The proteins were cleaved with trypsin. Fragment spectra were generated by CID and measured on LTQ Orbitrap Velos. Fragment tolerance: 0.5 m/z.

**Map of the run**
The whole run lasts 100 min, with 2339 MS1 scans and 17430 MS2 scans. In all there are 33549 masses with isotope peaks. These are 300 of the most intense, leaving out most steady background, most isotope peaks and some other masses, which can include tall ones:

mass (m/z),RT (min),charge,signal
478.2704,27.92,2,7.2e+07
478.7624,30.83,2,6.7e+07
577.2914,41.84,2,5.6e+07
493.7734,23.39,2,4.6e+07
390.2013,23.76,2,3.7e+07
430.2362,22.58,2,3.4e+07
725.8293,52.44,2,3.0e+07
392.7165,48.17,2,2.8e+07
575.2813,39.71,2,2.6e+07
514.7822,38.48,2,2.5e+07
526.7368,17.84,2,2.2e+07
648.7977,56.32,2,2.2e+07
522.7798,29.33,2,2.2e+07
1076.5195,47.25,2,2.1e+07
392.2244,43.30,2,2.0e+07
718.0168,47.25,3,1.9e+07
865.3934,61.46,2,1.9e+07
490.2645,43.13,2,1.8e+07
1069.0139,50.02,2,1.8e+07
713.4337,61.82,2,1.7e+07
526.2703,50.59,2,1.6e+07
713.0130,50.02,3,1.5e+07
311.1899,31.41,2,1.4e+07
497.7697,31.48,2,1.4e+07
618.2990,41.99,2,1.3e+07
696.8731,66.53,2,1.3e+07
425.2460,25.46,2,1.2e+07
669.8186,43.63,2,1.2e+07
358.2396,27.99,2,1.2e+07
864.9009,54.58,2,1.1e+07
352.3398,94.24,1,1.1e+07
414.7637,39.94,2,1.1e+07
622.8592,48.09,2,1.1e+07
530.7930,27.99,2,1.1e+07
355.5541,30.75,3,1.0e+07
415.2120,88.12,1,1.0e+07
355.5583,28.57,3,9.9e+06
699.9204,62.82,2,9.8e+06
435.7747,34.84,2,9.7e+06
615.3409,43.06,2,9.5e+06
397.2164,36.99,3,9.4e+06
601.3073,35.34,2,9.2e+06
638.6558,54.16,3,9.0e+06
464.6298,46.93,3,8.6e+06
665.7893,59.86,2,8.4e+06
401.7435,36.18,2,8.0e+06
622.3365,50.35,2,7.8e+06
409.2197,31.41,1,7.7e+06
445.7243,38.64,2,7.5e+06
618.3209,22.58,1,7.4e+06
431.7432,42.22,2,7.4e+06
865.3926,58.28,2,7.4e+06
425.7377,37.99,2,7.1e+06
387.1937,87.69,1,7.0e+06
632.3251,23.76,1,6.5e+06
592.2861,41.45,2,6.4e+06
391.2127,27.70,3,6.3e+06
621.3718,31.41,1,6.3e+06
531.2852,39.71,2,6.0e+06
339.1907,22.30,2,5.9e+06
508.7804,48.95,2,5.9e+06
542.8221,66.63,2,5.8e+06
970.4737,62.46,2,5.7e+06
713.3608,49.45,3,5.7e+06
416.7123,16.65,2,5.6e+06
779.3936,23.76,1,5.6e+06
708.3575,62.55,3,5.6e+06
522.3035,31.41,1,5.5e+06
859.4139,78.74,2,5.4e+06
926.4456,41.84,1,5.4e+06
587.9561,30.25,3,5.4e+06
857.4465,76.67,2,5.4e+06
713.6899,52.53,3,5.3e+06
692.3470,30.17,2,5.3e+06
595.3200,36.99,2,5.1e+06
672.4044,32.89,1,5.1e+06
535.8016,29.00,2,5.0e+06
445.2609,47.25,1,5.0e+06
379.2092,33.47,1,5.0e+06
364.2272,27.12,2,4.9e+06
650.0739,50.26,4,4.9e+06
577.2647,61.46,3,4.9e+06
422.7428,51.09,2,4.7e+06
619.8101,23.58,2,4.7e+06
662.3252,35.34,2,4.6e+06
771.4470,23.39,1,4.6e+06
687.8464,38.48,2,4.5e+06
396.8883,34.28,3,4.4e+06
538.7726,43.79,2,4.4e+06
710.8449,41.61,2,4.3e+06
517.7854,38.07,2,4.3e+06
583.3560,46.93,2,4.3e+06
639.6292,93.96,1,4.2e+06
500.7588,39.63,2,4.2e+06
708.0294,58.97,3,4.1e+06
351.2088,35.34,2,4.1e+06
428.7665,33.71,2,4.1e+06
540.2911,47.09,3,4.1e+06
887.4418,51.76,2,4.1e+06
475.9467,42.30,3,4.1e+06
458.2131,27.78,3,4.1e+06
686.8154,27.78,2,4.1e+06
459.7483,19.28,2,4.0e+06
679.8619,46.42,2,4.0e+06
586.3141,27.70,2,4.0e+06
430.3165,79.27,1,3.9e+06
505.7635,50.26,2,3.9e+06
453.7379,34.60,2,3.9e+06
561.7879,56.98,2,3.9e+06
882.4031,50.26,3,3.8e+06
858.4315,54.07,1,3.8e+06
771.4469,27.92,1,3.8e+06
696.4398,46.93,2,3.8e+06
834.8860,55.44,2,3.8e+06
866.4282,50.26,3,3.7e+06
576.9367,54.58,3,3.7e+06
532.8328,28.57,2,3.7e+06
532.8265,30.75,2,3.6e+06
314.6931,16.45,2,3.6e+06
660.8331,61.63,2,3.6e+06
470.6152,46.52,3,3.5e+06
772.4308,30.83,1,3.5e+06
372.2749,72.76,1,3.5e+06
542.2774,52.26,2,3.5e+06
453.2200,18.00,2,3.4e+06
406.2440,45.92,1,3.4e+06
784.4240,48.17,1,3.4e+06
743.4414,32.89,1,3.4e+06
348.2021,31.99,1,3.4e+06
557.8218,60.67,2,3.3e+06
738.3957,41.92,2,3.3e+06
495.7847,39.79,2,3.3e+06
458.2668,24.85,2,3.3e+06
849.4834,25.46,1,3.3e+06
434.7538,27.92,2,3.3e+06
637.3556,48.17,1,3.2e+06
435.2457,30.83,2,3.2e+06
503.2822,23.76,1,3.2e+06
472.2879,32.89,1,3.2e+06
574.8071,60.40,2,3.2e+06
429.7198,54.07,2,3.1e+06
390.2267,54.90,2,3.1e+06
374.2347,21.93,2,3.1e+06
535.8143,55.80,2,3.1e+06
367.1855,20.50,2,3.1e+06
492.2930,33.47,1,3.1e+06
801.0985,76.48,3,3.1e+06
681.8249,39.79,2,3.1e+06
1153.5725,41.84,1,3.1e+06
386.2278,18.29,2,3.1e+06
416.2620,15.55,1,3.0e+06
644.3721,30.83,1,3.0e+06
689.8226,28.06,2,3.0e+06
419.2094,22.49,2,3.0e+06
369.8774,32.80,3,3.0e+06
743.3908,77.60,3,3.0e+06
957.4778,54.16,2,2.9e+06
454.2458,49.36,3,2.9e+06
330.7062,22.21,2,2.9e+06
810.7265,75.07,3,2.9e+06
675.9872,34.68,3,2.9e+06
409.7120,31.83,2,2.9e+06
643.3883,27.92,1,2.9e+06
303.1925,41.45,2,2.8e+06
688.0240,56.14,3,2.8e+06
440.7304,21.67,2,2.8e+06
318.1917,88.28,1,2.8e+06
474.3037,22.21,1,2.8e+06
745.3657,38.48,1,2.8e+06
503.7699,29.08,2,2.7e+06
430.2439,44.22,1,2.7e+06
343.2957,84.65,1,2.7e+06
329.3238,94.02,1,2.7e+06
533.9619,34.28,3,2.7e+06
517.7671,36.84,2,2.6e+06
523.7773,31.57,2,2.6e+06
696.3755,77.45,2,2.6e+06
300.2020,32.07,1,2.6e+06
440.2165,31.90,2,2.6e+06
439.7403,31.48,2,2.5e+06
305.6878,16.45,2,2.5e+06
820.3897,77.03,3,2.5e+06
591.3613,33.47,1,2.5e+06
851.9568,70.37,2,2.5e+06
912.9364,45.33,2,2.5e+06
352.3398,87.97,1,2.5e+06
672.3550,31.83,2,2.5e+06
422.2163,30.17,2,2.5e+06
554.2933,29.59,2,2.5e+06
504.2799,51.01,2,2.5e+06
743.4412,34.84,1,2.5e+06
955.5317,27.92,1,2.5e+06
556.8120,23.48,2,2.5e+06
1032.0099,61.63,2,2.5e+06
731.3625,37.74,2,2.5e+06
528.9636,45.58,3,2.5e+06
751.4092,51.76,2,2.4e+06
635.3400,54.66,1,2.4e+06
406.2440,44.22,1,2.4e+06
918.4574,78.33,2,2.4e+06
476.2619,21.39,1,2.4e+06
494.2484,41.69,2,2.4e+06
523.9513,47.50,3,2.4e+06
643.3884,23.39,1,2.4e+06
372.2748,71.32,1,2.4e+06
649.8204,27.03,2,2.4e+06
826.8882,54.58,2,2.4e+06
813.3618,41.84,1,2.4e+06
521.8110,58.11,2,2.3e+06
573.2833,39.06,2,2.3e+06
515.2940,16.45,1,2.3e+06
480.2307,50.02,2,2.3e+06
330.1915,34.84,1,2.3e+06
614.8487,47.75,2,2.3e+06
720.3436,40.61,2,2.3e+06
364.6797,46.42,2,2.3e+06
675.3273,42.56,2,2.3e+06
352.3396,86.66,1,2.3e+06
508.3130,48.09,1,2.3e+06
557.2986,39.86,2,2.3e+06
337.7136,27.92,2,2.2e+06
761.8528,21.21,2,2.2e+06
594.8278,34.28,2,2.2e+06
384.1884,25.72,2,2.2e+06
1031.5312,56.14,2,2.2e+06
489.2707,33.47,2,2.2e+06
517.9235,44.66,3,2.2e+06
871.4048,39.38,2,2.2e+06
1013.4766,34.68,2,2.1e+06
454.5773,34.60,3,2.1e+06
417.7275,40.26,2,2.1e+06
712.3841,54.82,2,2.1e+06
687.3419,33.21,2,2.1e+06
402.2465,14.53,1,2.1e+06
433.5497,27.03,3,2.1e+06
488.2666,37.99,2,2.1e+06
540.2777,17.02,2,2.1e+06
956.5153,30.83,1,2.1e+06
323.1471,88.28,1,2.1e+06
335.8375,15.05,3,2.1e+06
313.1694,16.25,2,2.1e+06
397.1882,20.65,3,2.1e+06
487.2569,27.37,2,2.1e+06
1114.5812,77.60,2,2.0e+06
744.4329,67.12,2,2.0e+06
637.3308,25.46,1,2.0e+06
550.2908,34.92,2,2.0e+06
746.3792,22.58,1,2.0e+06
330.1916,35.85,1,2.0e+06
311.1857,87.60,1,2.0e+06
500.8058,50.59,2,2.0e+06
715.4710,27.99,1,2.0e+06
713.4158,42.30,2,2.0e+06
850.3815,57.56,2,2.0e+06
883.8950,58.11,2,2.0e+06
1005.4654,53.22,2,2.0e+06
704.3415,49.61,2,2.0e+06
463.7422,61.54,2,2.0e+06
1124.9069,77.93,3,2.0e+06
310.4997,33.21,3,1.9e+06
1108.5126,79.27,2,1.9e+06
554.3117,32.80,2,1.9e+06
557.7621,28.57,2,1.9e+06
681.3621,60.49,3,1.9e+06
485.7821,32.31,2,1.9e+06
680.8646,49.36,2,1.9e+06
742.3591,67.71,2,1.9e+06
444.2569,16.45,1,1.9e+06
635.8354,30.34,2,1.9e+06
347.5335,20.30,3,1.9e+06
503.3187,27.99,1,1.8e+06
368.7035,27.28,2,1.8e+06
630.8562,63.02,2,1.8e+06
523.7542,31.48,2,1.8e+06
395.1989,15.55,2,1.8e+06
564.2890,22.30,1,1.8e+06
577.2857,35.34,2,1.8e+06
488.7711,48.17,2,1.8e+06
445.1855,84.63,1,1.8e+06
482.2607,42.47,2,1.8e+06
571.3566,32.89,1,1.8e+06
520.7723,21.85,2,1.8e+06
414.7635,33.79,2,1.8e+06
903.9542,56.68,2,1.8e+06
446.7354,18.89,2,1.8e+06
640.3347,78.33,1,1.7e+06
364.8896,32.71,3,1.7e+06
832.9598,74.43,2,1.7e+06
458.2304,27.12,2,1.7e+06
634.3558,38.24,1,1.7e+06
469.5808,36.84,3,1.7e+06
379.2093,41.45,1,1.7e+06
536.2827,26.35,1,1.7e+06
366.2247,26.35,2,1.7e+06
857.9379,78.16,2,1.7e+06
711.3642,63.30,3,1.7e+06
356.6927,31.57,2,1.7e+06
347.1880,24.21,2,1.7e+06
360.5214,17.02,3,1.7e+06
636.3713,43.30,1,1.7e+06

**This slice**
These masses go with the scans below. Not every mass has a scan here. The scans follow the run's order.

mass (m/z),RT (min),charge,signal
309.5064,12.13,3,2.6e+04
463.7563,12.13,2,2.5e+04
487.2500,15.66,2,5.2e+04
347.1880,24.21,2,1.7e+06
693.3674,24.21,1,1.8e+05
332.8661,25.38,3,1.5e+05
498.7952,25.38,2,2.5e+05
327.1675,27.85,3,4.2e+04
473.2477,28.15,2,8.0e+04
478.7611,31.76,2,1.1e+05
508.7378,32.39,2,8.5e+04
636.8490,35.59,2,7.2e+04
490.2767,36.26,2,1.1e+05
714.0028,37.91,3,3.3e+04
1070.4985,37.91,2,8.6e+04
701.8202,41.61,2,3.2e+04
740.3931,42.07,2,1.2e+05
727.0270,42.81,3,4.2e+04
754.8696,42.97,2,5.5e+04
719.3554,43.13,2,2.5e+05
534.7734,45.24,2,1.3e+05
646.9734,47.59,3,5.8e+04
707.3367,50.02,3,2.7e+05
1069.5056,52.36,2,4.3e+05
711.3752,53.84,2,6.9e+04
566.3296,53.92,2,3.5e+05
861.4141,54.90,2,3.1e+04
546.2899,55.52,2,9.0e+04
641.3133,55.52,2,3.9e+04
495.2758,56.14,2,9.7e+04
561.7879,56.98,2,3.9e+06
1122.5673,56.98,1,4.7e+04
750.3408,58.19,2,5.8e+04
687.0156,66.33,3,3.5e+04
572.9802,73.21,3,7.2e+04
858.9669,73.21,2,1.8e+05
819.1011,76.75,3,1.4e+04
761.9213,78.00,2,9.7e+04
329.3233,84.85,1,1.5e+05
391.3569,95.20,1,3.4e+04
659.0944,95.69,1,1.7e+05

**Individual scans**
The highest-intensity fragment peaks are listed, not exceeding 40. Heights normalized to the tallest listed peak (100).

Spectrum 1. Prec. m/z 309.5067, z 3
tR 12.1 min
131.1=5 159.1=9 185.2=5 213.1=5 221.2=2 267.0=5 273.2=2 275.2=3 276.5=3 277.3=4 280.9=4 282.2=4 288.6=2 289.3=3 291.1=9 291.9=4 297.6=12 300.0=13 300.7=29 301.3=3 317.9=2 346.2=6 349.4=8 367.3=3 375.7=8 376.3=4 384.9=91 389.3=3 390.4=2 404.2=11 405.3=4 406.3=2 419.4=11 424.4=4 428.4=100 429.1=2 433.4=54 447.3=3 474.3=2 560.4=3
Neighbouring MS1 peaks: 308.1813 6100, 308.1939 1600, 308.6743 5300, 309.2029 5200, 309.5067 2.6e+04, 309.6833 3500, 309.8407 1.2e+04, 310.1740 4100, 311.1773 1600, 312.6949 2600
Putative peptide: ASAHLTAGAK - confident
Peak labels: 131.1 = a2, 159.1 = b2, 275.2 = y3, 280.9 = y6++, 291.1 = b6++, 346.2 = y4, 367.3 = b4, 375.7 = y8-H2O++, 384.9 = y8++, 419.4 = y9-H2O++, 428.4 = y9++, 447.3 = y5, 560.4 = y6

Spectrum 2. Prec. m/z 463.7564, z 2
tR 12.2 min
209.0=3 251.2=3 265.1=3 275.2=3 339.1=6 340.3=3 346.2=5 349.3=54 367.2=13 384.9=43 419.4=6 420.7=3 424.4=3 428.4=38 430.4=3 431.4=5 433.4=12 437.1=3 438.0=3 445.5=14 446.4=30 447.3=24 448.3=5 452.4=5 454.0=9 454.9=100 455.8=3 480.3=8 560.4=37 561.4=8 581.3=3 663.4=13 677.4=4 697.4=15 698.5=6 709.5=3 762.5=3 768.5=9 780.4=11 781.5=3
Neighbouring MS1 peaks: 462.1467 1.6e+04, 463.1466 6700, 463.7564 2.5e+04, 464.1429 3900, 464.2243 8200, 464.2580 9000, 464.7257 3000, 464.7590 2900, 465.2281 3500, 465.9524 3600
Same neutral mass as scan 1, at another charge and at about the same time. Shared peaks include scan 1's b4, y3, y4, y5, y6, y8++ and y9++.
Putative peptide: ASAHLTAGAK - confident
Peak labels: 275.2 = y3, 339.1 = a4, 346.2 = y4, 349.3 = y7++, 367.2 = b4, 384.9 = y8++, 428.4 = y9++, 447.3 = y5, 448.3 = y5 isotope, 454.9 = precursor-H2O++, 480.3 = b5, 560.4 = y6, 561.4 = y6 isotope, 581.3 = b6, 697.4 = y7, 698.5 = y7 isotope, 709.5 = b8, 762.5 = b9-H2O, 768.5 = y8, 780.4 = b9, 781.5 = b9 isotope

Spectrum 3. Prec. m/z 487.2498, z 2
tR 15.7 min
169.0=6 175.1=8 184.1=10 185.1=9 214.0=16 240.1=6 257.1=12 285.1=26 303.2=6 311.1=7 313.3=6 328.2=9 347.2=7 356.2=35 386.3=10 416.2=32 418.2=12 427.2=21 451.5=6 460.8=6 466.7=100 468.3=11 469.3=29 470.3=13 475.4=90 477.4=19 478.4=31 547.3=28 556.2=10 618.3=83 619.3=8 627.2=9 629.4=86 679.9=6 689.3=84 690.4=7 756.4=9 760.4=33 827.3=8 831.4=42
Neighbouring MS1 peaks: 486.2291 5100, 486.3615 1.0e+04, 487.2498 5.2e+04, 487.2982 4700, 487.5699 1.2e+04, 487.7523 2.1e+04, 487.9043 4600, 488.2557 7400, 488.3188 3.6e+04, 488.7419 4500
Putative peptide: AAAAAAEAEAK - confident
Peak labels: 214.0 = b3, 257.1 = a4, 285.1 = b4, 328.2 = a5, 347.2 = y3, 356.2 = b5, 416.2 = y9++, 418.2 = y4, 427.2 = b6, 478.4 = precursor-H2O++, 547.3 = y5, 556.2 = b7, 618.3 = y6, 619.3 = y6 isotope, 627.2 = b8, 689.3 = y7, 690.4 = y7 isotope, 756.4 = b9, 760.4 = y8, 827.3 = b10, 831.4 = y9

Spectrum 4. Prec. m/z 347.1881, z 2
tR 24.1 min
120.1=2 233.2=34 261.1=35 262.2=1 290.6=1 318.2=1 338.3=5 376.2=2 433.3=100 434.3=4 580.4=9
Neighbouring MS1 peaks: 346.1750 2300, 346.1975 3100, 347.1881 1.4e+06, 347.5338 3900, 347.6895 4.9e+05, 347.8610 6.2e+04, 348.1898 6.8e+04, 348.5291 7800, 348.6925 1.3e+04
Putative peptide: LFGSGGR - confident
Peak labels: 120.1 = F immonium, 233.2 = a2, 261.1 = b2, 318.2 = b3, 338.3 = precursor-H2O++, 376.2 = y4, 433.3 = y5, 580.4 = y6

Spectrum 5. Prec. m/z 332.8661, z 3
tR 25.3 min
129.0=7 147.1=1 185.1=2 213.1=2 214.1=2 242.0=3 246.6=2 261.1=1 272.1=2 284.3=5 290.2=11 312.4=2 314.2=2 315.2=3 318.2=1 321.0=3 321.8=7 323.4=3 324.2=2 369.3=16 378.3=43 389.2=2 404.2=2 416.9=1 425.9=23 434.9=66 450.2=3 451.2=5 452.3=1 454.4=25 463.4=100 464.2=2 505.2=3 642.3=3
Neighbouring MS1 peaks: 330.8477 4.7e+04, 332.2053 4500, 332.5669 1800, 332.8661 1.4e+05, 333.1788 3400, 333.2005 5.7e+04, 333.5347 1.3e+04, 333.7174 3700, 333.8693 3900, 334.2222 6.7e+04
Putative peptide: AGIIHTSIGK - confident
Peak labels: 242.0 = b3, 246.6 = b5++, 290.2 = y8+++, 321.8 = y6++, 369.3 = y7-H2O++, 378.3 = y7++, 425.9 = b9++ or y8-H2O++, 434.9 = y8++, 454.4 = y9-H2O++, 463.4 = y9++, 505.2 = y5, 642.3 = y6

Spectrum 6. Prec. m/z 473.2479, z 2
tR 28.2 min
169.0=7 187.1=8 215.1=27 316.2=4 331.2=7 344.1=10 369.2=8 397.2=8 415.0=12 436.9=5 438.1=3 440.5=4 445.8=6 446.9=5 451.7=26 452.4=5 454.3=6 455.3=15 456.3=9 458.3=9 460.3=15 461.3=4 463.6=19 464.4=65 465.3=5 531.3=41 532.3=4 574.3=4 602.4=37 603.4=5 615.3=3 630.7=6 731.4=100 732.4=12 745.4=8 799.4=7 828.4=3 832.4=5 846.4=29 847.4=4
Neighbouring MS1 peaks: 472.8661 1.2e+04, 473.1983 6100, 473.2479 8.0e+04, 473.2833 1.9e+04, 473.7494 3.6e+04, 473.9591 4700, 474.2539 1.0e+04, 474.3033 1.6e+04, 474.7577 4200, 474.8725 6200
Putative peptide: VDEAAEALK - confident
Peak labels: 187.1 = a2, 215.1 = b2, 316.2 = a3, 331.2 = y3, 344.1 = b3, 397.2 = b4-H2O, 415.0 = b4 or y8-H2O++, 460.3 = y4, 461.3 = y4 isotope, 464.4 = precursor-H2O++, 531.3 = y5, 532.3 = y5 isotope, 602.4 = y6, 603.4 = y6 isotope, 615.3 = b6, 731.4 = y7, 732.4 = y7 isotope, 799.4 = b8, 828.4 = y8-H2O, 846.4 = y8, 847.4 = y8 isotope

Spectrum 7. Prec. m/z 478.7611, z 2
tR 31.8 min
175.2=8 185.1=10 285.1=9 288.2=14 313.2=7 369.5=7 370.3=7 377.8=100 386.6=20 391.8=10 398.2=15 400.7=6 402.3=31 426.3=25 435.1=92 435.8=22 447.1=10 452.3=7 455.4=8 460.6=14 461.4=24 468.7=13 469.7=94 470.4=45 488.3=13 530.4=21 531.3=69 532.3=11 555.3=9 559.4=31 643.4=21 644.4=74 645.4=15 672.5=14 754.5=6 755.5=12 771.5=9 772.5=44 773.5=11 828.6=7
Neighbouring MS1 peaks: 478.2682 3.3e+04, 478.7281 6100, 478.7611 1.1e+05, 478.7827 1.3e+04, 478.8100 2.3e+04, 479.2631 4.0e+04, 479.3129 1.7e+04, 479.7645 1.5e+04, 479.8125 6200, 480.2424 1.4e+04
Putative peptide: SPQLENLR - probable
Peak labels: 175.2 = y1, 185.1 = b2, 285.1 = a3, 288.2 = y2, 313.2 = b3, 398.2 = a4, 402.3 = y3, 426.3 = b4, 435.1 = y7++, 469.7 = precursor-H2O++, 531.3 = y4, 532.3 = y4 isotope, 555.3 = b5, 644.4 = y5, 645.4 = y5 isotope, 755.5 = y6-NH3, 772.5 = y6, 773.5 = y6 isotope

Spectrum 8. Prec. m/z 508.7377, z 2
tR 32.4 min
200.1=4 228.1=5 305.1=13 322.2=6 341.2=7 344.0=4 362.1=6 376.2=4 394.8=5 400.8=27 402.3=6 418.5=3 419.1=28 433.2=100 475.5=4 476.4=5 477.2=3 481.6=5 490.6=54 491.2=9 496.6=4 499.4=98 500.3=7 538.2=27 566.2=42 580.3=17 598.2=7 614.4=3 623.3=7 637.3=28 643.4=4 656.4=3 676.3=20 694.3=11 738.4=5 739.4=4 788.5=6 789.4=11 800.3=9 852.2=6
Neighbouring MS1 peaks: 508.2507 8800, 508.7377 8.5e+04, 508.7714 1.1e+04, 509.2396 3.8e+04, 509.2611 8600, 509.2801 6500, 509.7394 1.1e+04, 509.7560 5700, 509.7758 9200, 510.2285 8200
Putative peptide: ESYGFGAGTK - confident
Peak labels: 305.1 = y3, 362.1 = b3-H2O, 376.2 = y4, 400.8 = y8++, 419.1 = b4-H2O, 433.2 = y5, 499.4 = precursor-H2O++, 566.2 = b5-H2O, 580.3 = y6, 623.3 = b6-H2O, 637.3 = y7, 694.3 = b7-H2O, 800.3 = y8

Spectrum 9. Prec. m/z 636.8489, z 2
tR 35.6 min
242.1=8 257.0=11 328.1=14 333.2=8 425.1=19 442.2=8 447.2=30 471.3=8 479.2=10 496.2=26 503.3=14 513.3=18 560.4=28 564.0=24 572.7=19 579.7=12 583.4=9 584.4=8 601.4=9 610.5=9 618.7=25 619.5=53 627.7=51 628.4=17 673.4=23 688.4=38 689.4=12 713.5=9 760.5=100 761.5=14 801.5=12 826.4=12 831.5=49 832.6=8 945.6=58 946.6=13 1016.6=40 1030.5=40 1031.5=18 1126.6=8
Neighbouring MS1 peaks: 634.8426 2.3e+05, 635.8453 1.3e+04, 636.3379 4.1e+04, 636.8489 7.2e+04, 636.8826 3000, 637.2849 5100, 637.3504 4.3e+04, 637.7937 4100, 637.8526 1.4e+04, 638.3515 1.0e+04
Putative peptide: AGQANASLLNSVK - confident
Peak labels: 257.0 = b3, 328.1 = b4, 333.2 = y3, 425.1 = b5-NH3, 442.2 = b5, 447.2 = y4, 496.2 = b6-NH3, 513.3 = b6, 560.4 = y5, 601.4 = y12++, 627.7 = precursor-H2O++, 673.4 = y6, 713.5 = b8, 760.5 = y7, 761.5 = y7 isotope, 826.4 = b9, 831.5 = y8, 832.6 = y8 isotope, 945.6 = y9, 946.6 = y9 isotope, 1016.6 = y10, 1126.6 = b12

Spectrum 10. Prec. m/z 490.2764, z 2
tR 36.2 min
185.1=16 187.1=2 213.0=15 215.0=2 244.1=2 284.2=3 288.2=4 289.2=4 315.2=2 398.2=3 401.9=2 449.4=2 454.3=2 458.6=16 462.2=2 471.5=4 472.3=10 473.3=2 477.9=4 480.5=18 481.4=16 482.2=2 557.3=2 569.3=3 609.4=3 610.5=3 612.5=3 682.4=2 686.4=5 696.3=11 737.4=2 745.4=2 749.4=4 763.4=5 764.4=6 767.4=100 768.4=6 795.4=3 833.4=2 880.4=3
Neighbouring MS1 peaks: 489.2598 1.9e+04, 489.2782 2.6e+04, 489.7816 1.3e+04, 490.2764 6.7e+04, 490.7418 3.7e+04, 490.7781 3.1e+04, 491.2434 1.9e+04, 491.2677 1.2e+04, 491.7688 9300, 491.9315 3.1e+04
Putative peptide: VIASTFVDK - confident
Peak labels: 185.1 = a2, 213.0 = b2, 244.1 = y2-H2O, 284.2 = b3, 472.3 = b5, 473.3 = b5 isotope, 609.4 = y5, 696.3 = y6, 749.4 = y7-H2O, 767.4 = y7, 768.4 = y7 isotope, 833.4 = b8, 880.4 = y8

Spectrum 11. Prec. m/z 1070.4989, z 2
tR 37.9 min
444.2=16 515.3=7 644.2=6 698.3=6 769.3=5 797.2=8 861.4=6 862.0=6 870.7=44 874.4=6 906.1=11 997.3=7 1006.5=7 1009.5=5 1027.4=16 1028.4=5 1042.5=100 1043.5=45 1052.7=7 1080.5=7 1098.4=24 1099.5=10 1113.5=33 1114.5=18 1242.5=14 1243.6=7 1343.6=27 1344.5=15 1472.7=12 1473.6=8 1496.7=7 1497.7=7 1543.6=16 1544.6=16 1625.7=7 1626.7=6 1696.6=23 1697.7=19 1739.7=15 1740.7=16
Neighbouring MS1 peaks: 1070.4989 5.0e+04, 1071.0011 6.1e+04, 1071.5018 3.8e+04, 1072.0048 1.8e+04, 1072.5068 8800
Putative peptide: AEEAPVAETEAPATEEAPKAE - confident
Peak labels: 444.2 = y4, 515.3 = y5, 644.2 = y6, 769.3 = a8, 797.2 = b8, 861.4 = y17-H2O++, 870.7 = y17++, 874.4 = y8, 906.1 = y18++, 1009.5 = b10-H2O, 1027.4 = b10, 1028.4 = b10 isotope, 1042.5 = y10, 1043.5 = y10 isotope, 1080.5 = b11-H2O, 1098.4 = b11, 1099.5 = b11 isotope, 1113.5 = y11, 1114.5 = y11 isotope, 1242.5 = y12, 1243.6 = y12 isotope, 1343.6 = y13, 1344.5 = y13 isotope, 1472.7 = y14, 1473.6 = y14 isotope, 1496.7 = b15, 1497.7 = b15 isotope, 1543.6 = y15, 1544.6 = y15 isotope, 1696.6 = b17, 1697.7 = b17 isotope, 1739.7 = y17, 1740.7 = y17 isotope

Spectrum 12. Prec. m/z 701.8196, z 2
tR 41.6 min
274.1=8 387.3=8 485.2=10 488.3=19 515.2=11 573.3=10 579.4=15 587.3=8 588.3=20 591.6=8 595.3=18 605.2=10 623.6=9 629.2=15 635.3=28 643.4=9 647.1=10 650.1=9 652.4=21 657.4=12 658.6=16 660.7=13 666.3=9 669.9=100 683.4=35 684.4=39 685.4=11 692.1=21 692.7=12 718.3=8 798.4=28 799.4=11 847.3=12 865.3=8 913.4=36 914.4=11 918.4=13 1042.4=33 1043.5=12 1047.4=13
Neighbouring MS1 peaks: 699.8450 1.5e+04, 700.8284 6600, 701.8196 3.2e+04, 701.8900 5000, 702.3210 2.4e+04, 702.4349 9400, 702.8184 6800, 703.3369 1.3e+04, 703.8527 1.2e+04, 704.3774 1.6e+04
Putative peptide: VGGM[+15.9949]EDYM[+15.9949]TLVR - confident
Peak labels: 274.1 = y2, 387.3 = y3, 488.3 = y4, 587.3 = b6-H2O, 595.3 = y9++, 605.2 = b6, 635.3 = y5, 652.4 = y11++, 692.7 = precursor-H2O++, 798.4 = y6, 799.4 = y6 isotope, 913.4 = y7, 914.4 = y7 isotope, 1042.4 = y8, 1043.5 = y8 isotope

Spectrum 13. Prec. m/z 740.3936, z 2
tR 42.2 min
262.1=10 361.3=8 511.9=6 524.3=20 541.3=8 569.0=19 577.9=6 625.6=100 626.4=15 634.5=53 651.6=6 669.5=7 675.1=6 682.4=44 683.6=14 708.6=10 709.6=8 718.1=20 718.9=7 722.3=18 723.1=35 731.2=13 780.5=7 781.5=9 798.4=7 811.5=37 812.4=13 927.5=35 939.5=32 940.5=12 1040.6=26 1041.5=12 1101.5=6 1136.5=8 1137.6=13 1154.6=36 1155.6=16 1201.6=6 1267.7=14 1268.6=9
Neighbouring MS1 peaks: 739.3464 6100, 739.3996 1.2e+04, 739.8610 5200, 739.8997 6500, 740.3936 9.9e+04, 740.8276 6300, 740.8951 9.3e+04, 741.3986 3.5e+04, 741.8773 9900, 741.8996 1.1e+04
Putative peptide: LVINTQEGTYVSR - confident
Peak labels: 262.1 = y2, 361.3 = y3, 511.9 = y9-H2O++, 524.3 = y4 or b5-NH3, 541.3 = b5, 569.0 = y10-H2O++, 577.9 = y10++, 625.6 = y5 or y11-H2O++, 634.5 = y11++, 651.6 = b6-H2O, 669.5 = b6, 675.1 = y12-H2O++, 682.4 = y6, 683.6 = y6 isotope, 731.2 = precursor-H2O++, 780.5 = b7-H2O, 781.5 = b7-NH3, 798.4 = b7, 811.5 = y7, 812.4 = y7 isotope, 939.5 = y8, 940.5 = y8 isotope, 1040.6 = y9, 1041.5 = y9 isotope, 1101.5 = b10-H2O, 1136.5 = y10-H2O, 1137.6 = y10-NH3, 1154.6 = y10, 1155.6 = y10 isotope, 1201.6 = b11-NH3, 1267.7 = y11, 1268.6 = y11 isotope

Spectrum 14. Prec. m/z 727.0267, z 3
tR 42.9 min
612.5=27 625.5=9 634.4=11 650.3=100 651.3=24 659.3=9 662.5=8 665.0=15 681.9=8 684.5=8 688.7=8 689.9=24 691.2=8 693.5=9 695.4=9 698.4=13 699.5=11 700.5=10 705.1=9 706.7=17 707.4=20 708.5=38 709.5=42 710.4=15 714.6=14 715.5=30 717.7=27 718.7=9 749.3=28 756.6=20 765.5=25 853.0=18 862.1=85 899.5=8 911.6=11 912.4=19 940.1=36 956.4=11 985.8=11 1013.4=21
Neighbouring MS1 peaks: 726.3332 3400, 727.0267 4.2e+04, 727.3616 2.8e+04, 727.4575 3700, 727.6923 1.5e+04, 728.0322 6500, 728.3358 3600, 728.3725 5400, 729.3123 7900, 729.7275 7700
Putative peptide: DANGVEQNKPITYVPYNEK - confident
Peak labels: 612.5 = y10++, 634.4 = b12++, 650.3 = y5, 651.3 = y5 isotope, 715.5 = b13++, 749.3 = y6, 765.5 = b14++, 862.1 = y14++, 911.6 = y15++, 912.4 = y7, 940.1 = y16++, 956.4 = b9, 1013.4 = y8

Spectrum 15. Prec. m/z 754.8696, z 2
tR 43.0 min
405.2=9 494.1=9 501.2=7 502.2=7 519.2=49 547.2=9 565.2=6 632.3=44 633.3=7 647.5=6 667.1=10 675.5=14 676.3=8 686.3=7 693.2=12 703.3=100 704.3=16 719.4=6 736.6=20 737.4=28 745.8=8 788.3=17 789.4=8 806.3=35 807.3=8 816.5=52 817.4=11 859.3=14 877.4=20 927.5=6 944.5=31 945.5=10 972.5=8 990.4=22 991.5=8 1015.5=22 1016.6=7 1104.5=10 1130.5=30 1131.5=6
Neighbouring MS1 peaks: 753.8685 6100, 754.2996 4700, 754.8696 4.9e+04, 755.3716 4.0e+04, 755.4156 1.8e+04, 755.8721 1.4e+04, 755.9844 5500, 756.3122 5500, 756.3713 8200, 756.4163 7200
Putative peptide: SAGYDAQIALNTER - confident
Peak labels: 405.2 = y3, 494.1 = b5, 501.2 = y4-H2O, 519.2 = y4, 547.2 = b6-H2O, 565.2 = b6, 632.3 = y5, 633.3 = y5 isotope, 647.5 = y11++, 686.3 = y6-NH3, 693.2 = b7, 703.3 = y6, 704.3 = y6 isotope, 745.8 = precursor-H2O++, 788.3 = b8-H2O, 789.4 = b8-H2O isotope, 806.3 = b8, 807.3 = b8 isotope, 816.5 = y7, 817.4 = y7 isotope, 859.3 = b9-H2O, 877.4 = b9, 927.5 = y8-NH3, 944.5 = y8, 945.5 = y8 isotope, 972.5 = b10-H2O, 990.4 = b10, 991.5 = b10 isotope, 1015.5 = y9, 1016.6 = y9 isotope, 1104.5 = b11, 1130.5 = y10, 1131.5 = y10 isotope

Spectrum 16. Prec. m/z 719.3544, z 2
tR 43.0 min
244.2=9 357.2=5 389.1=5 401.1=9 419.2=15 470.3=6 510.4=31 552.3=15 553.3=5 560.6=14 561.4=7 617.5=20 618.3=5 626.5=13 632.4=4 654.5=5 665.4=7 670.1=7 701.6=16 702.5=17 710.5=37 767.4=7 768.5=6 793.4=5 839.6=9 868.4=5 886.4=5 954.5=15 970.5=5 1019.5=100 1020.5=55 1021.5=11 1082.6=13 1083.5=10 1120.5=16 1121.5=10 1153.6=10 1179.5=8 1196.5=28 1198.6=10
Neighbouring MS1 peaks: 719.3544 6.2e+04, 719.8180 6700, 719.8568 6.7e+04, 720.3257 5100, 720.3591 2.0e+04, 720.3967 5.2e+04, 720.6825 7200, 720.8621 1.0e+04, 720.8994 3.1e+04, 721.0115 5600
Putative peptide: VSMTPEQIYGNAK - confident
Peak labels: 389.1 = y4, 401.1 = b4-H2O, 419.2 = b4, 510.4 = y9++, 552.3 = y5, 553.3 = y5 isotope, 560.6 = y10++, 617.5 = y11-H2O++, 626.5 = y11++, 665.4 = y6, 670.1 = y12++, 710.5 = precursor-H2O++, 793.4 = y7, 868.4 = b8-H2O, 886.4 = b8, 1019.5 = y9, 1020.5 = y9 isotope, 1120.5 = y10, 1121.5 = y10 isotope

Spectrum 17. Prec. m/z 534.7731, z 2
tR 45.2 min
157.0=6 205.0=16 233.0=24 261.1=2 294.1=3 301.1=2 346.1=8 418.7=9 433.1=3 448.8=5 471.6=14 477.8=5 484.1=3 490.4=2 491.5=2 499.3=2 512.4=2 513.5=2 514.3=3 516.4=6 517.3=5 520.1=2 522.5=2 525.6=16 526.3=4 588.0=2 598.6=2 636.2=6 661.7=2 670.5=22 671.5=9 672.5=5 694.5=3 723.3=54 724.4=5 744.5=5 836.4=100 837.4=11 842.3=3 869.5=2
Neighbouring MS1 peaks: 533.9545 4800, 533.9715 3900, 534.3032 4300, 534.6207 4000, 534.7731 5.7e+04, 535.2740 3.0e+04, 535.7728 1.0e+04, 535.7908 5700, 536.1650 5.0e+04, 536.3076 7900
Putative peptide: TMISVNEFK - probable
Peak labels: 205.0 = a2, 233.0 = b2, 294.1 = y2, 346.1 = b3, 418.7 = y7++, 433.1 = b4, 484.1 = y8++, 514.3 = b5-H2O, 520.1 = y4-NH3, 525.6 = precursor-H2O++, 636.2 = y5, 723.3 = y6, 724.4 = y6 isotope, 836.4 = y7, 837.4 = y7 isotope

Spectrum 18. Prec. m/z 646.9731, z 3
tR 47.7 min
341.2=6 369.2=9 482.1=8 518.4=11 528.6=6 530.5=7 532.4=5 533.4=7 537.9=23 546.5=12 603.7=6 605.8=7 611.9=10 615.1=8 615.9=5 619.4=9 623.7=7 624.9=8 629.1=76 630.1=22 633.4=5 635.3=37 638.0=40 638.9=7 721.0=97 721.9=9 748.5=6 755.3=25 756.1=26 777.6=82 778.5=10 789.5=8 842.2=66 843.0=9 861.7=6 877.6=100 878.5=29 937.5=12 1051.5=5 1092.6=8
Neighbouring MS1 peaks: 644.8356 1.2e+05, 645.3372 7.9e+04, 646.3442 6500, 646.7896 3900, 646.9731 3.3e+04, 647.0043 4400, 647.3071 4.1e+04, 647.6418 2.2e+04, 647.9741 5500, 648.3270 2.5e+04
Putative peptide: ANAEIYSVSEDTEFVHK - probable
Peak labels: 369.2 = b4-NH3, 482.1 = b5-NH3, 530.5 = y4, 546.5 = y9++, 721.0 = y12++, 777.6 = y13++, 842.2 = y14++, 877.6 = y15++

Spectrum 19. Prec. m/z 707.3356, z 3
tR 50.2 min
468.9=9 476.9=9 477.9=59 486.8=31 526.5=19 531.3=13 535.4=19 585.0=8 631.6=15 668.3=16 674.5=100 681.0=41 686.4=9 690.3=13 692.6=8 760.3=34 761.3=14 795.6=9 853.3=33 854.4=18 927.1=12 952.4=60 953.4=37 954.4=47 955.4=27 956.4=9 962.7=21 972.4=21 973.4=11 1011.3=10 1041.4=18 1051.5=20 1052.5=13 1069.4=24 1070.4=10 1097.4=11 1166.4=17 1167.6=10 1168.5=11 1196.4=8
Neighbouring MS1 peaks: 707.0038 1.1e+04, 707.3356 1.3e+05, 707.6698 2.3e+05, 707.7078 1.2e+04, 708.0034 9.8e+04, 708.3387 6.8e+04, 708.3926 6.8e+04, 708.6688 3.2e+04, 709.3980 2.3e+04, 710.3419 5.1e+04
Putative peptide: VPAGTTYYVVN[-17.0265]PDNDENLR - probable
Peak labels: 476.9 = b9++, 486.8 = y8++, 531.3 = y4, 535.4 = y9++, 585.0 = y10++, 681.0 = b13++, 690.3 = b7, 760.3 = y6, 761.3 = y6 isotope, 795.6 = b15++, 853.3 = b8, 854.4 = b8 isotope, 927.1 = y16++, 952.4 = b9, 953.4 = b9 isotope, 962.7 = y17++, 972.4 = y8, 973.4 = y8 isotope, 1011.3 = y18++, 1051.5 = b10, 1052.5 = b10 isotope, 1069.4 = y9, 1070.4 = y9 isotope, 1168.5 = y10

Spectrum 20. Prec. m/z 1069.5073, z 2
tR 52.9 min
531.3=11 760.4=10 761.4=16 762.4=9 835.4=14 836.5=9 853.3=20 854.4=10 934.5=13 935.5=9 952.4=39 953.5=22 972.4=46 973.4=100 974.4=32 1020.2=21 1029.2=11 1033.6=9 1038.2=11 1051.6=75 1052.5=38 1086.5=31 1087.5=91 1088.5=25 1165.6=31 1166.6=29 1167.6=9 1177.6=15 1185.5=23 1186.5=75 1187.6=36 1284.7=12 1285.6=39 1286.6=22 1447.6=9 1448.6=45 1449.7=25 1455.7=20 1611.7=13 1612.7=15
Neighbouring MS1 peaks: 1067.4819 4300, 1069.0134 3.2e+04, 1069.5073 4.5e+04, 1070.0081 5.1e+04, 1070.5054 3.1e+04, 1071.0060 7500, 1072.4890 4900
Putative peptide: VPAGTTYYVVNPDN[+0.9840]DENLR - possible / VPAGTTYYVVN[+0.9840]PDNDENLR - possible / VPAGTTYYVVNPDNDEN[+0.9840]LR - unlikely
The fragments leave the site open.
Peak labels, taking the likeliest candidate: 531.3 = y4, 761.4 = y6, 762.4 = y6 isotope, 835.4 = b8-H2O, 836.5 = b8-H2O isotope, 853.3 = b8, 854.4 = b8 isotope, 934.5 = b9-H2O, 935.5 = b9-H2O isotope, 952.4 = b9, 953.5 = b9 isotope, 973.4 = y8, 974.4 = y8 isotope, 1020.2 = y18++, 1033.6 = b10-H2O, 1051.6 = b10, 1052.5 = b10 isotope, 1087.5 = y9, 1088.5 = y9 isotope, 1165.6 = b11, 1166.6 = b11 isotope, 1186.5 = y10, 1187.6 = y10 isotope, 1285.6 = y11, 1286.6 = y11 isotope, 1448.6 = y12, 1449.7 = y12 isotope, 1611.7 = y13, 1612.7 = y13 isotope

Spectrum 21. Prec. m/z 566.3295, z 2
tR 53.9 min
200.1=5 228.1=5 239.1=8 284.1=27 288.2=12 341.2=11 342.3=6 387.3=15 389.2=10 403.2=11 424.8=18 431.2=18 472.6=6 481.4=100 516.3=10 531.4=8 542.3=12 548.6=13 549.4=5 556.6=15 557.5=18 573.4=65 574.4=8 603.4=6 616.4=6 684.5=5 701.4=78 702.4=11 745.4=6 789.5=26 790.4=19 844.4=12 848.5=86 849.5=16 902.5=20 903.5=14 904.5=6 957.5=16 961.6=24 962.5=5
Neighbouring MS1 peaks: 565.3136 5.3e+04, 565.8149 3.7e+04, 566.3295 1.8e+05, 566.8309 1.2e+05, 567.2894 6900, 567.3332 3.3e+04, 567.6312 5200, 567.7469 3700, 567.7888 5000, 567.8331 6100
Putative peptide: GILFQGEVIR - confident
Peak labels: 284.1 = b3, 288.2 = y2, 387.3 = y3, 403.2 = a4, 424.8 = y7++, 431.2 = b4, 481.4 = y8++, 516.3 = y4, 531.4 = a5, 542.3 = b5-NH3, 557.5 = precursor-H2O++, 573.4 = y5, 574.4 = y5 isotope, 616.4 = b6, 684.5 = y6-NH3, 701.4 = y6, 702.4 = y6 isotope, 745.4 = b7, 844.4 = b8, 848.5 = y7, 849.5 = y7 isotope, 957.5 = b9, 961.6 = y8, 962.5 = y8 isotope

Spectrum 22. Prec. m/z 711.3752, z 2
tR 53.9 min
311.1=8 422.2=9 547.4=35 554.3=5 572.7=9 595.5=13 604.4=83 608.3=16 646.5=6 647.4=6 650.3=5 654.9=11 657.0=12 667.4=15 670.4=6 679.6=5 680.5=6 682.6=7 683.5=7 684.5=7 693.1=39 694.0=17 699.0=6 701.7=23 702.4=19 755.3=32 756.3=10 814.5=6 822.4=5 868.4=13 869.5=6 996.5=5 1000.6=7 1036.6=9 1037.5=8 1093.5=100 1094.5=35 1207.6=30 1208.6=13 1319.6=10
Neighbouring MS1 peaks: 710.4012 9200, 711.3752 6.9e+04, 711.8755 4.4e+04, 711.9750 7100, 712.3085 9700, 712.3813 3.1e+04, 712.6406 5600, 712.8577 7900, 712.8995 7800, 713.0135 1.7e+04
Putative peptide: ITNPQIFWSTSK - confident
Peak labels: 311.1 = b3-H2O, 422.2 = y4, 547.4 = y9++, 554.3 = b5, 595.5 = y10-H2O++, 604.4 = y10++, 608.3 = y5, 650.3 = b6-NH3, 654.9 = y11++, 667.4 = b6, 702.4 = precursor-H2O++, 755.3 = y6, 756.3 = y6 isotope, 814.5 = b7, 868.4 = y7, 869.5 = y7 isotope, 996.5 = y8, 1000.6 = b8, 1093.5 = y9, 1094.5 = y9 isotope, 1207.6 = y10, 1208.6 = y10 isotope

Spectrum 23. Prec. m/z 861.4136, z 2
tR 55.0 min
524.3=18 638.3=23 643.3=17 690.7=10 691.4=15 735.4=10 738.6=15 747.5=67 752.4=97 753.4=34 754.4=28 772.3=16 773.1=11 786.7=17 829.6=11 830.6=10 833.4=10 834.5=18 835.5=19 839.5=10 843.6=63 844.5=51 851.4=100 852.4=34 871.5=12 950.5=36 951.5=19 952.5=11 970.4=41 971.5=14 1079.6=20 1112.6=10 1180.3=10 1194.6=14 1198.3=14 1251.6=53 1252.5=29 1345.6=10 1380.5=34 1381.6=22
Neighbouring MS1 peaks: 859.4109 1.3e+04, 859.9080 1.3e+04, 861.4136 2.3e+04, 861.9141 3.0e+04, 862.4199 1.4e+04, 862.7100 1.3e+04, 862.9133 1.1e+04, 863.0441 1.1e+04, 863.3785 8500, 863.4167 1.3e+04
Putative peptide: EVIEGDEVVNNFETK - confident
Peak labels: 524.3 = y4, 638.3 = y5, 643.3 = b6, 690.7 = y12++, 747.5 = y13++, 752.4 = y6, 753.4 = y6 isotope, 772.3 = b7, 833.4 = y7-H2O, 851.4 = y7, 871.5 = b8, 950.5 = y8, 951.5 = y8 isotope, 970.4 = b9, 971.5 = b9 isotope, 1079.6 = y9, 1194.6 = y10, 1251.6 = y11, 1252.5 = y11 isotope, 1345.6 = b12, 1380.5 = y12, 1381.6 = y12 isotope

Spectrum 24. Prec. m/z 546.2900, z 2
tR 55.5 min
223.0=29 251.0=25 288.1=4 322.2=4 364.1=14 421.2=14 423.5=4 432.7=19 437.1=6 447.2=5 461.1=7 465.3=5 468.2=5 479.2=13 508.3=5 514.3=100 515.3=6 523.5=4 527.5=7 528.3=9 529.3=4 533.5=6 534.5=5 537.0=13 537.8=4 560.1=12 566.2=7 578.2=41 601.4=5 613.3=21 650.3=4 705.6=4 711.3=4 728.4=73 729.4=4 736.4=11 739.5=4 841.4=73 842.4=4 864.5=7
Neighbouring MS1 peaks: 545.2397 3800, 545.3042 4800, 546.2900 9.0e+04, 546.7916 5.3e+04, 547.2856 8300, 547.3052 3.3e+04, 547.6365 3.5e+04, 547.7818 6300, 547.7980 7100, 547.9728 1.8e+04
Putative peptide: SYIDVPELR - probable
Peak labels: 223.0 = a2, 251.0 = b2, 288.1 = y2, 364.1 = b3, 421.2 = y7++, 461.1 = b4-H2O, 479.2 = b4, 514.3 = y4, 515.3 = y4 isotope, 537.0 = precursor-H2O++, 560.1 = b5-H2O, 578.2 = b5, 613.3 = y5, 711.3 = y6-NH3, 728.4 = y6, 729.4 = y6 isotope, 841.4 = y7, 842.4 = y7 isotope

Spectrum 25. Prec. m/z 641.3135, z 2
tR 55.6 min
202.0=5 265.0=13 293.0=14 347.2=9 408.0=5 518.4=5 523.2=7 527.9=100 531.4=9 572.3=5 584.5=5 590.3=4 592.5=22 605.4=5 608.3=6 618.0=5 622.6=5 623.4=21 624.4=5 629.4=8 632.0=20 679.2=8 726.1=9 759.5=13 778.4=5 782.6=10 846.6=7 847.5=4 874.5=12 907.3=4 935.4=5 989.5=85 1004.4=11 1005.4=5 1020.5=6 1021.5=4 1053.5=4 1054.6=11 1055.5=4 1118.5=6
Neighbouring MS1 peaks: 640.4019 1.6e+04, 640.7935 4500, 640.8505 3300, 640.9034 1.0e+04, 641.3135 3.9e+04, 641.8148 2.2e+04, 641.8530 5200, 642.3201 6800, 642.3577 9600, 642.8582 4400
Putative peptide: YEDDIDALSIK - confident
Peak labels: 265.0 = a2, 293.0 = b2, 347.2 = y3, 408.0 = b3, 523.2 = b4, 531.4 = y5, 629.4 = y6-NH3, 759.5 = y7, 874.5 = y8, 907.3 = a8, 935.4 = b8, 989.5 = y9, 1004.4 = b9-H2O, 1005.4 = b9-H2O isotope, 1118.5 = y10

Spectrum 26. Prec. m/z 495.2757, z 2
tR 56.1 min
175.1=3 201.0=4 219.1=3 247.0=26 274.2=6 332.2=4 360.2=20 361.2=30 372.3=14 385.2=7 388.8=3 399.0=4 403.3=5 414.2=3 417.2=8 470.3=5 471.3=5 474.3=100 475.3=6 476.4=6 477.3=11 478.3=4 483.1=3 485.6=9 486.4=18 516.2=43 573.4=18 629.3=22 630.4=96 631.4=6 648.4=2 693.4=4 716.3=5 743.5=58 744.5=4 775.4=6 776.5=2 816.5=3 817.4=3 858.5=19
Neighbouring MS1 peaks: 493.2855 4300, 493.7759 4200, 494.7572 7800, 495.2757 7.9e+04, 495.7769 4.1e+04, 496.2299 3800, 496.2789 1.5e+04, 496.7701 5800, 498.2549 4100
Putative peptide: MDIGVISVR - confident
Peak labels: 175.1 = y1, 219.1 = a2, 247.0 = b2, 274.2 = y2, 332.2 = a3, 360.2 = b3, 361.2 = y3, 372.3 = y7++, 417.2 = b4, 474.3 = y4, 475.3 = y4 isotope, 486.4 = precursor-H2O++, 516.2 = b5, 573.4 = y5, 629.3 = b6, 630.4 = y6, 631.4 = y6 isotope, 716.3 = b7, 743.5 = y7, 744.5 = y7 isotope, 858.5 = y8

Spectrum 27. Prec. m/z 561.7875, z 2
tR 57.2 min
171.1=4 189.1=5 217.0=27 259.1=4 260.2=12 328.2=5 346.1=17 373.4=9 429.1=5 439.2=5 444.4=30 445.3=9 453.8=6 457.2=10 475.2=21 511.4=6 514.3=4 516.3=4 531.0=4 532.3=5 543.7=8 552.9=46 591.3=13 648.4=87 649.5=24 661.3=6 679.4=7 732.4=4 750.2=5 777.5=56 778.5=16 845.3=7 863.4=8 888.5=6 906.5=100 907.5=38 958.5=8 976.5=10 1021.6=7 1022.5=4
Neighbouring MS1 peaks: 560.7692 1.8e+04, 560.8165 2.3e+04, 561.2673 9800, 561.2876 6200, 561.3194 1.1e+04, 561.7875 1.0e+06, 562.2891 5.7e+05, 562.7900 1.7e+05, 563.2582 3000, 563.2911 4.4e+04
Putative peptide: TDEEGFALLK - confident
Peak labels: 189.1 = a2, 217.0 = b2, 260.2 = y2, 328.2 = b3-H2O, 346.1 = b3, 373.4 = y3, 444.4 = y4, 445.3 = y4 isotope, 453.8 = y8++, 457.2 = b4-H2O, 475.2 = b4, 511.4 = y9++, 514.3 = b5-H2O, 532.3 = b5, 552.9 = precursor-H2O++, 591.3 = y5, 648.4 = y6, 649.5 = y6 isotope, 661.3 = b6-H2O, 679.4 = b6, 732.4 = b7-H2O, 750.2 = b7, 777.5 = y7, 778.5 = y7 isotope, 845.3 = b8-H2O, 863.4 = b8, 888.5 = y8-H2O, 906.5 = y8, 907.5 = y8 isotope, 958.5 = b9-H2O, 976.5 = b9, 1021.6 = y9, 1022.5 = y9 isotope

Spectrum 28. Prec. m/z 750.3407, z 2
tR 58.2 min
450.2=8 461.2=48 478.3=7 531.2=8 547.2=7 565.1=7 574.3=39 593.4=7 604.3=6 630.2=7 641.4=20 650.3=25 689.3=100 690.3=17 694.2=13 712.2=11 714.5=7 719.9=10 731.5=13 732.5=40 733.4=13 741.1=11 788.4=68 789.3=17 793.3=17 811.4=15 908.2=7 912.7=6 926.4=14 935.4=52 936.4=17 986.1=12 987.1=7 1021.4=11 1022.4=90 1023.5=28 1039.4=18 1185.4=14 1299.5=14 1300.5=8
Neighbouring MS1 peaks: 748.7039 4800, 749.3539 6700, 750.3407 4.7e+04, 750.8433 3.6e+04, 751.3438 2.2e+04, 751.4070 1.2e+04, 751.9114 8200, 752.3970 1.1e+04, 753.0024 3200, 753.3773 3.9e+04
Putative peptide: AEGGYSFVDLGNDR - confident
Peak labels: 450.2 = a5, 461.2 = y4, 478.3 = b5, 547.2 = b6-H2O, 565.1 = b6, 574.3 = y5, 593.4 = y10++, 641.4 = y12-H2O++, 650.3 = y12++, 689.3 = y6, 690.3 = y6 isotope, 694.2 = b7-H2O, 712.2 = b7, 741.1 = precursor-H2O++, 788.4 = y7, 789.3 = y7 isotope, 793.3 = b8-H2O, 811.4 = b8, 926.4 = b9, 935.4 = y8, 936.4 = y8 isotope, 1021.4 = b10-H2O, 1022.4 = y9, 1023.5 = y9 isotope, 1039.4 = b10, 1185.4 = y10, 1299.5 = y12, 1300.5 = y12 isotope

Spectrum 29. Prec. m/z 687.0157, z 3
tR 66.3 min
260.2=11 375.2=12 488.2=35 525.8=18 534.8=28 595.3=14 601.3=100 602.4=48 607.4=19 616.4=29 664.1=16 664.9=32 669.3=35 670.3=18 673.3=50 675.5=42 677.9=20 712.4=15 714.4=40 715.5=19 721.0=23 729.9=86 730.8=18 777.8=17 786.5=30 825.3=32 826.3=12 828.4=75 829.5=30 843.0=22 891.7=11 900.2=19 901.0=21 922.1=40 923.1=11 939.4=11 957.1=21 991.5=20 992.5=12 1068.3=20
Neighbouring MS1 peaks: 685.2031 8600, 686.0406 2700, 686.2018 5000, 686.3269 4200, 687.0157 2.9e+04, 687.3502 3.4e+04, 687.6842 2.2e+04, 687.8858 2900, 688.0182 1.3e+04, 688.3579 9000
Putative peptide: TDTEHQINEYNILLDIK - confident
Peak labels: 260.2 = y2, 375.2 = y3, 488.2 = y4, 525.8 = b9-H2O++, 534.8 = b9++, 601.3 = y5, 602.4 = y5 isotope, 616.4 = b10++, 673.3 = b11++, 714.4 = y6, 715.5 = y6 isotope, 729.9 = b12++, 777.8 = b13-NH3++ or b13-H2O++, 786.5 = b13++, 825.3 = b7, 826.3 = b7 isotope, 828.4 = y7, 829.5 = y7 isotope, 843.0 = b14++, 900.2 = b15++, 922.1 = y15++, 939.4 = b8, 957.1 = b16++, 991.5 = y8, 992.5 = y8 isotope, 1068.3 = b9

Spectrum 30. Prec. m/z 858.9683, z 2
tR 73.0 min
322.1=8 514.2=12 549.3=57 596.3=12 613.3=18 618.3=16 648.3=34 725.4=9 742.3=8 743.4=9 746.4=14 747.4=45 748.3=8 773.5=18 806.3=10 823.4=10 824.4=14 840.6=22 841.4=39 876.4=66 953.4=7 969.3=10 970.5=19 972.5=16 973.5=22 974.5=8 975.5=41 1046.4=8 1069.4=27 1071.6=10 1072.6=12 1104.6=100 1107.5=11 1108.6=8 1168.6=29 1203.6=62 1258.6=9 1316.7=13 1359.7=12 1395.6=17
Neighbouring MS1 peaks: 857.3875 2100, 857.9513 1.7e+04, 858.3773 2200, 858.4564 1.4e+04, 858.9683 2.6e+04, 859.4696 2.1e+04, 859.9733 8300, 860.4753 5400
Putative peptide: ASNQLVEVEVVNIFR - confident
Peak labels: 322.1 = y2, 514.2 = b5, 549.3 = y4, 596.3 = b6-NH3, 613.3 = b6, 648.3 = y5, 725.4 = b7-NH3, 742.3 = b7, 747.4 = y6, 748.3 = y6 isotope, 823.4 = b8-H2O or y14++, 824.4 = b8-NH3, 841.4 = b8, 876.4 = y7, 953.4 = b9-NH3, 970.5 = b9, 975.5 = y8, 1069.4 = b10, 1104.6 = y9, 1168.6 = b11, 1203.6 = y10, 1316.7 = y11, 1395.6 = b13

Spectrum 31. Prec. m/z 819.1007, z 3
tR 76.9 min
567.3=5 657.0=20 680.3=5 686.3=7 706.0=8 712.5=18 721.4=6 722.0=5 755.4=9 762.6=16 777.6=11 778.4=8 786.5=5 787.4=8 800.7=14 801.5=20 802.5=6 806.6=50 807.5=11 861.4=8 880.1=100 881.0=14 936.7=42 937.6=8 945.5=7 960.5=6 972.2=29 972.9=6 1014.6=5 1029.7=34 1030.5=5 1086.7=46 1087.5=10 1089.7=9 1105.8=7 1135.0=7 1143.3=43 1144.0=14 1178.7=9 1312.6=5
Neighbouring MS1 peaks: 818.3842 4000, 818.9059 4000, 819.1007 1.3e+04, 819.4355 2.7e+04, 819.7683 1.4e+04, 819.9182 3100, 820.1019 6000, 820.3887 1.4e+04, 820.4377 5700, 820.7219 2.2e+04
Putative peptide: VALNEAVFGIEPNDHVLYLDVK - probable
Peak labels: 657.0 = y11++, 680.3 = b7-NH3, 712.5 = y12-H2O++, 721.4 = y12++, 762.6 = y20+++, 806.6 = y14++, 880.1 = y15++, 1014.6 = b10, 1029.7 = y18++, 1086.7 = y19++, 1105.8 = b20++, 1143.3 = y20++, 1178.7 = y21++, 1312.6 = y11

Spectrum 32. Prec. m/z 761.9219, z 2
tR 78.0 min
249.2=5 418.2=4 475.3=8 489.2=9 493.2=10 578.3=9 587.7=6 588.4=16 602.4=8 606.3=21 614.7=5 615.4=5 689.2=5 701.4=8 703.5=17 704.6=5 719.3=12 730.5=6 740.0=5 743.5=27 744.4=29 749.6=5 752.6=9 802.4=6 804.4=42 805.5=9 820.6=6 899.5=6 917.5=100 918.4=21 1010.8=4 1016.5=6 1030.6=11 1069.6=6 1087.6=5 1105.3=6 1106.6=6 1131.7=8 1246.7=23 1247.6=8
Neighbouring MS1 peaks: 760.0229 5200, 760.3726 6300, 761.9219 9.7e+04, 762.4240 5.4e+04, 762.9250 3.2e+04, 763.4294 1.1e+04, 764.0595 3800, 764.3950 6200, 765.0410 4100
Putative peptide: YIDTILTTIAEAAK - confident
Peak labels: 249.2 = a2, 418.2 = y4, 475.3 = b4-H2O, 489.2 = y5, 493.2 = b4, 578.3 = a5, 588.4 = b5-H2O, 602.4 = y6, 606.3 = b5, 701.4 = b6-H2O, 703.5 = y7, 704.6 = y7 isotope, 719.3 = b6, 802.4 = b7-H2O, 804.4 = y8, 805.5 = y8 isotope, 820.6 = b7, 899.5 = y9-H2O, 917.5 = y9, 918.4 = y9 isotope, 1016.5 = b9-H2O, 1030.6 = y10, 1087.6 = b10-H2O, 1131.7 = y11, 1246.7 = y12, 1247.6 = y12 isotope

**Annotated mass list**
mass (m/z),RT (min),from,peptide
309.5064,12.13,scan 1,ASAHLTAGAK
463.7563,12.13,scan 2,ASAHLTAGAK
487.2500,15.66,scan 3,AAAAAAEAEAK
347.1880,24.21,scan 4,LFGSGGR
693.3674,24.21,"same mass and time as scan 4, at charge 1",LFGSGGR
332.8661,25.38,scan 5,AGIIHTSIGK
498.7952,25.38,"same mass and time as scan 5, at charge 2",AGIIHTSIGK
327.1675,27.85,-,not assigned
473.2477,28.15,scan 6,VDEAAEALK
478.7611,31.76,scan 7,SPQLENLR
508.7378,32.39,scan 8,ESYGFGAGTK
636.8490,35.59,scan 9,AGQANASLLNSVK
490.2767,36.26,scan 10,VIASTFVDK
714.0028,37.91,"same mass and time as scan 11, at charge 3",AEEAPVAETEAPATEEAPKAE
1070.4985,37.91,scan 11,AEEAPVAETEAPATEEAPKAE
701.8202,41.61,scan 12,VGGM[+15.9949]EDYM[+15.9949]TLVR
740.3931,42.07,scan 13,LVINTQEGTYVSR
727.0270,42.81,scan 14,DANGVEQNKPITYVPYNEK
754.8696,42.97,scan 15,SAGYDAQIALNTER
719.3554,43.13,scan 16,VSMTPEQIYGNAK
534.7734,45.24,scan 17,TMISVNEFK
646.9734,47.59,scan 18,ANAEIYSVSEDTEFVHK
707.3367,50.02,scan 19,VPAGTTYYVVN[-17.0265]PDNDENLR
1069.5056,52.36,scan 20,VPAGTTYYVVNPDN[+0.9840]DENLR (site uncertain)
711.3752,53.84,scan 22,ITNPQIFWSTSK
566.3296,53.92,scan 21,GILFQGEVIR
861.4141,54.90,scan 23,EVIEGDEVVNNFETK
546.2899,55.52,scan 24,SYIDVPELR
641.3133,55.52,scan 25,YEDDIDALSIK
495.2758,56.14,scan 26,MDIGVISVR
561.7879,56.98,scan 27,TDEEGFALLK
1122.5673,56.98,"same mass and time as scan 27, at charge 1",TDEEGFALLK
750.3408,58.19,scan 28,AEGGYSFVDLGNDR
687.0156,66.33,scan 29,TDTEHQINEYNILLDIK
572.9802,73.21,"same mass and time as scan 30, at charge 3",ASNQLVEVEVVNIFR
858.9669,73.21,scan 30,ASNQLVEVEVVNIFR
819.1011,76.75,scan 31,VALNEAVFGIEPNDHVLYLDVK
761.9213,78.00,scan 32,YIDTILTTIAEAAK
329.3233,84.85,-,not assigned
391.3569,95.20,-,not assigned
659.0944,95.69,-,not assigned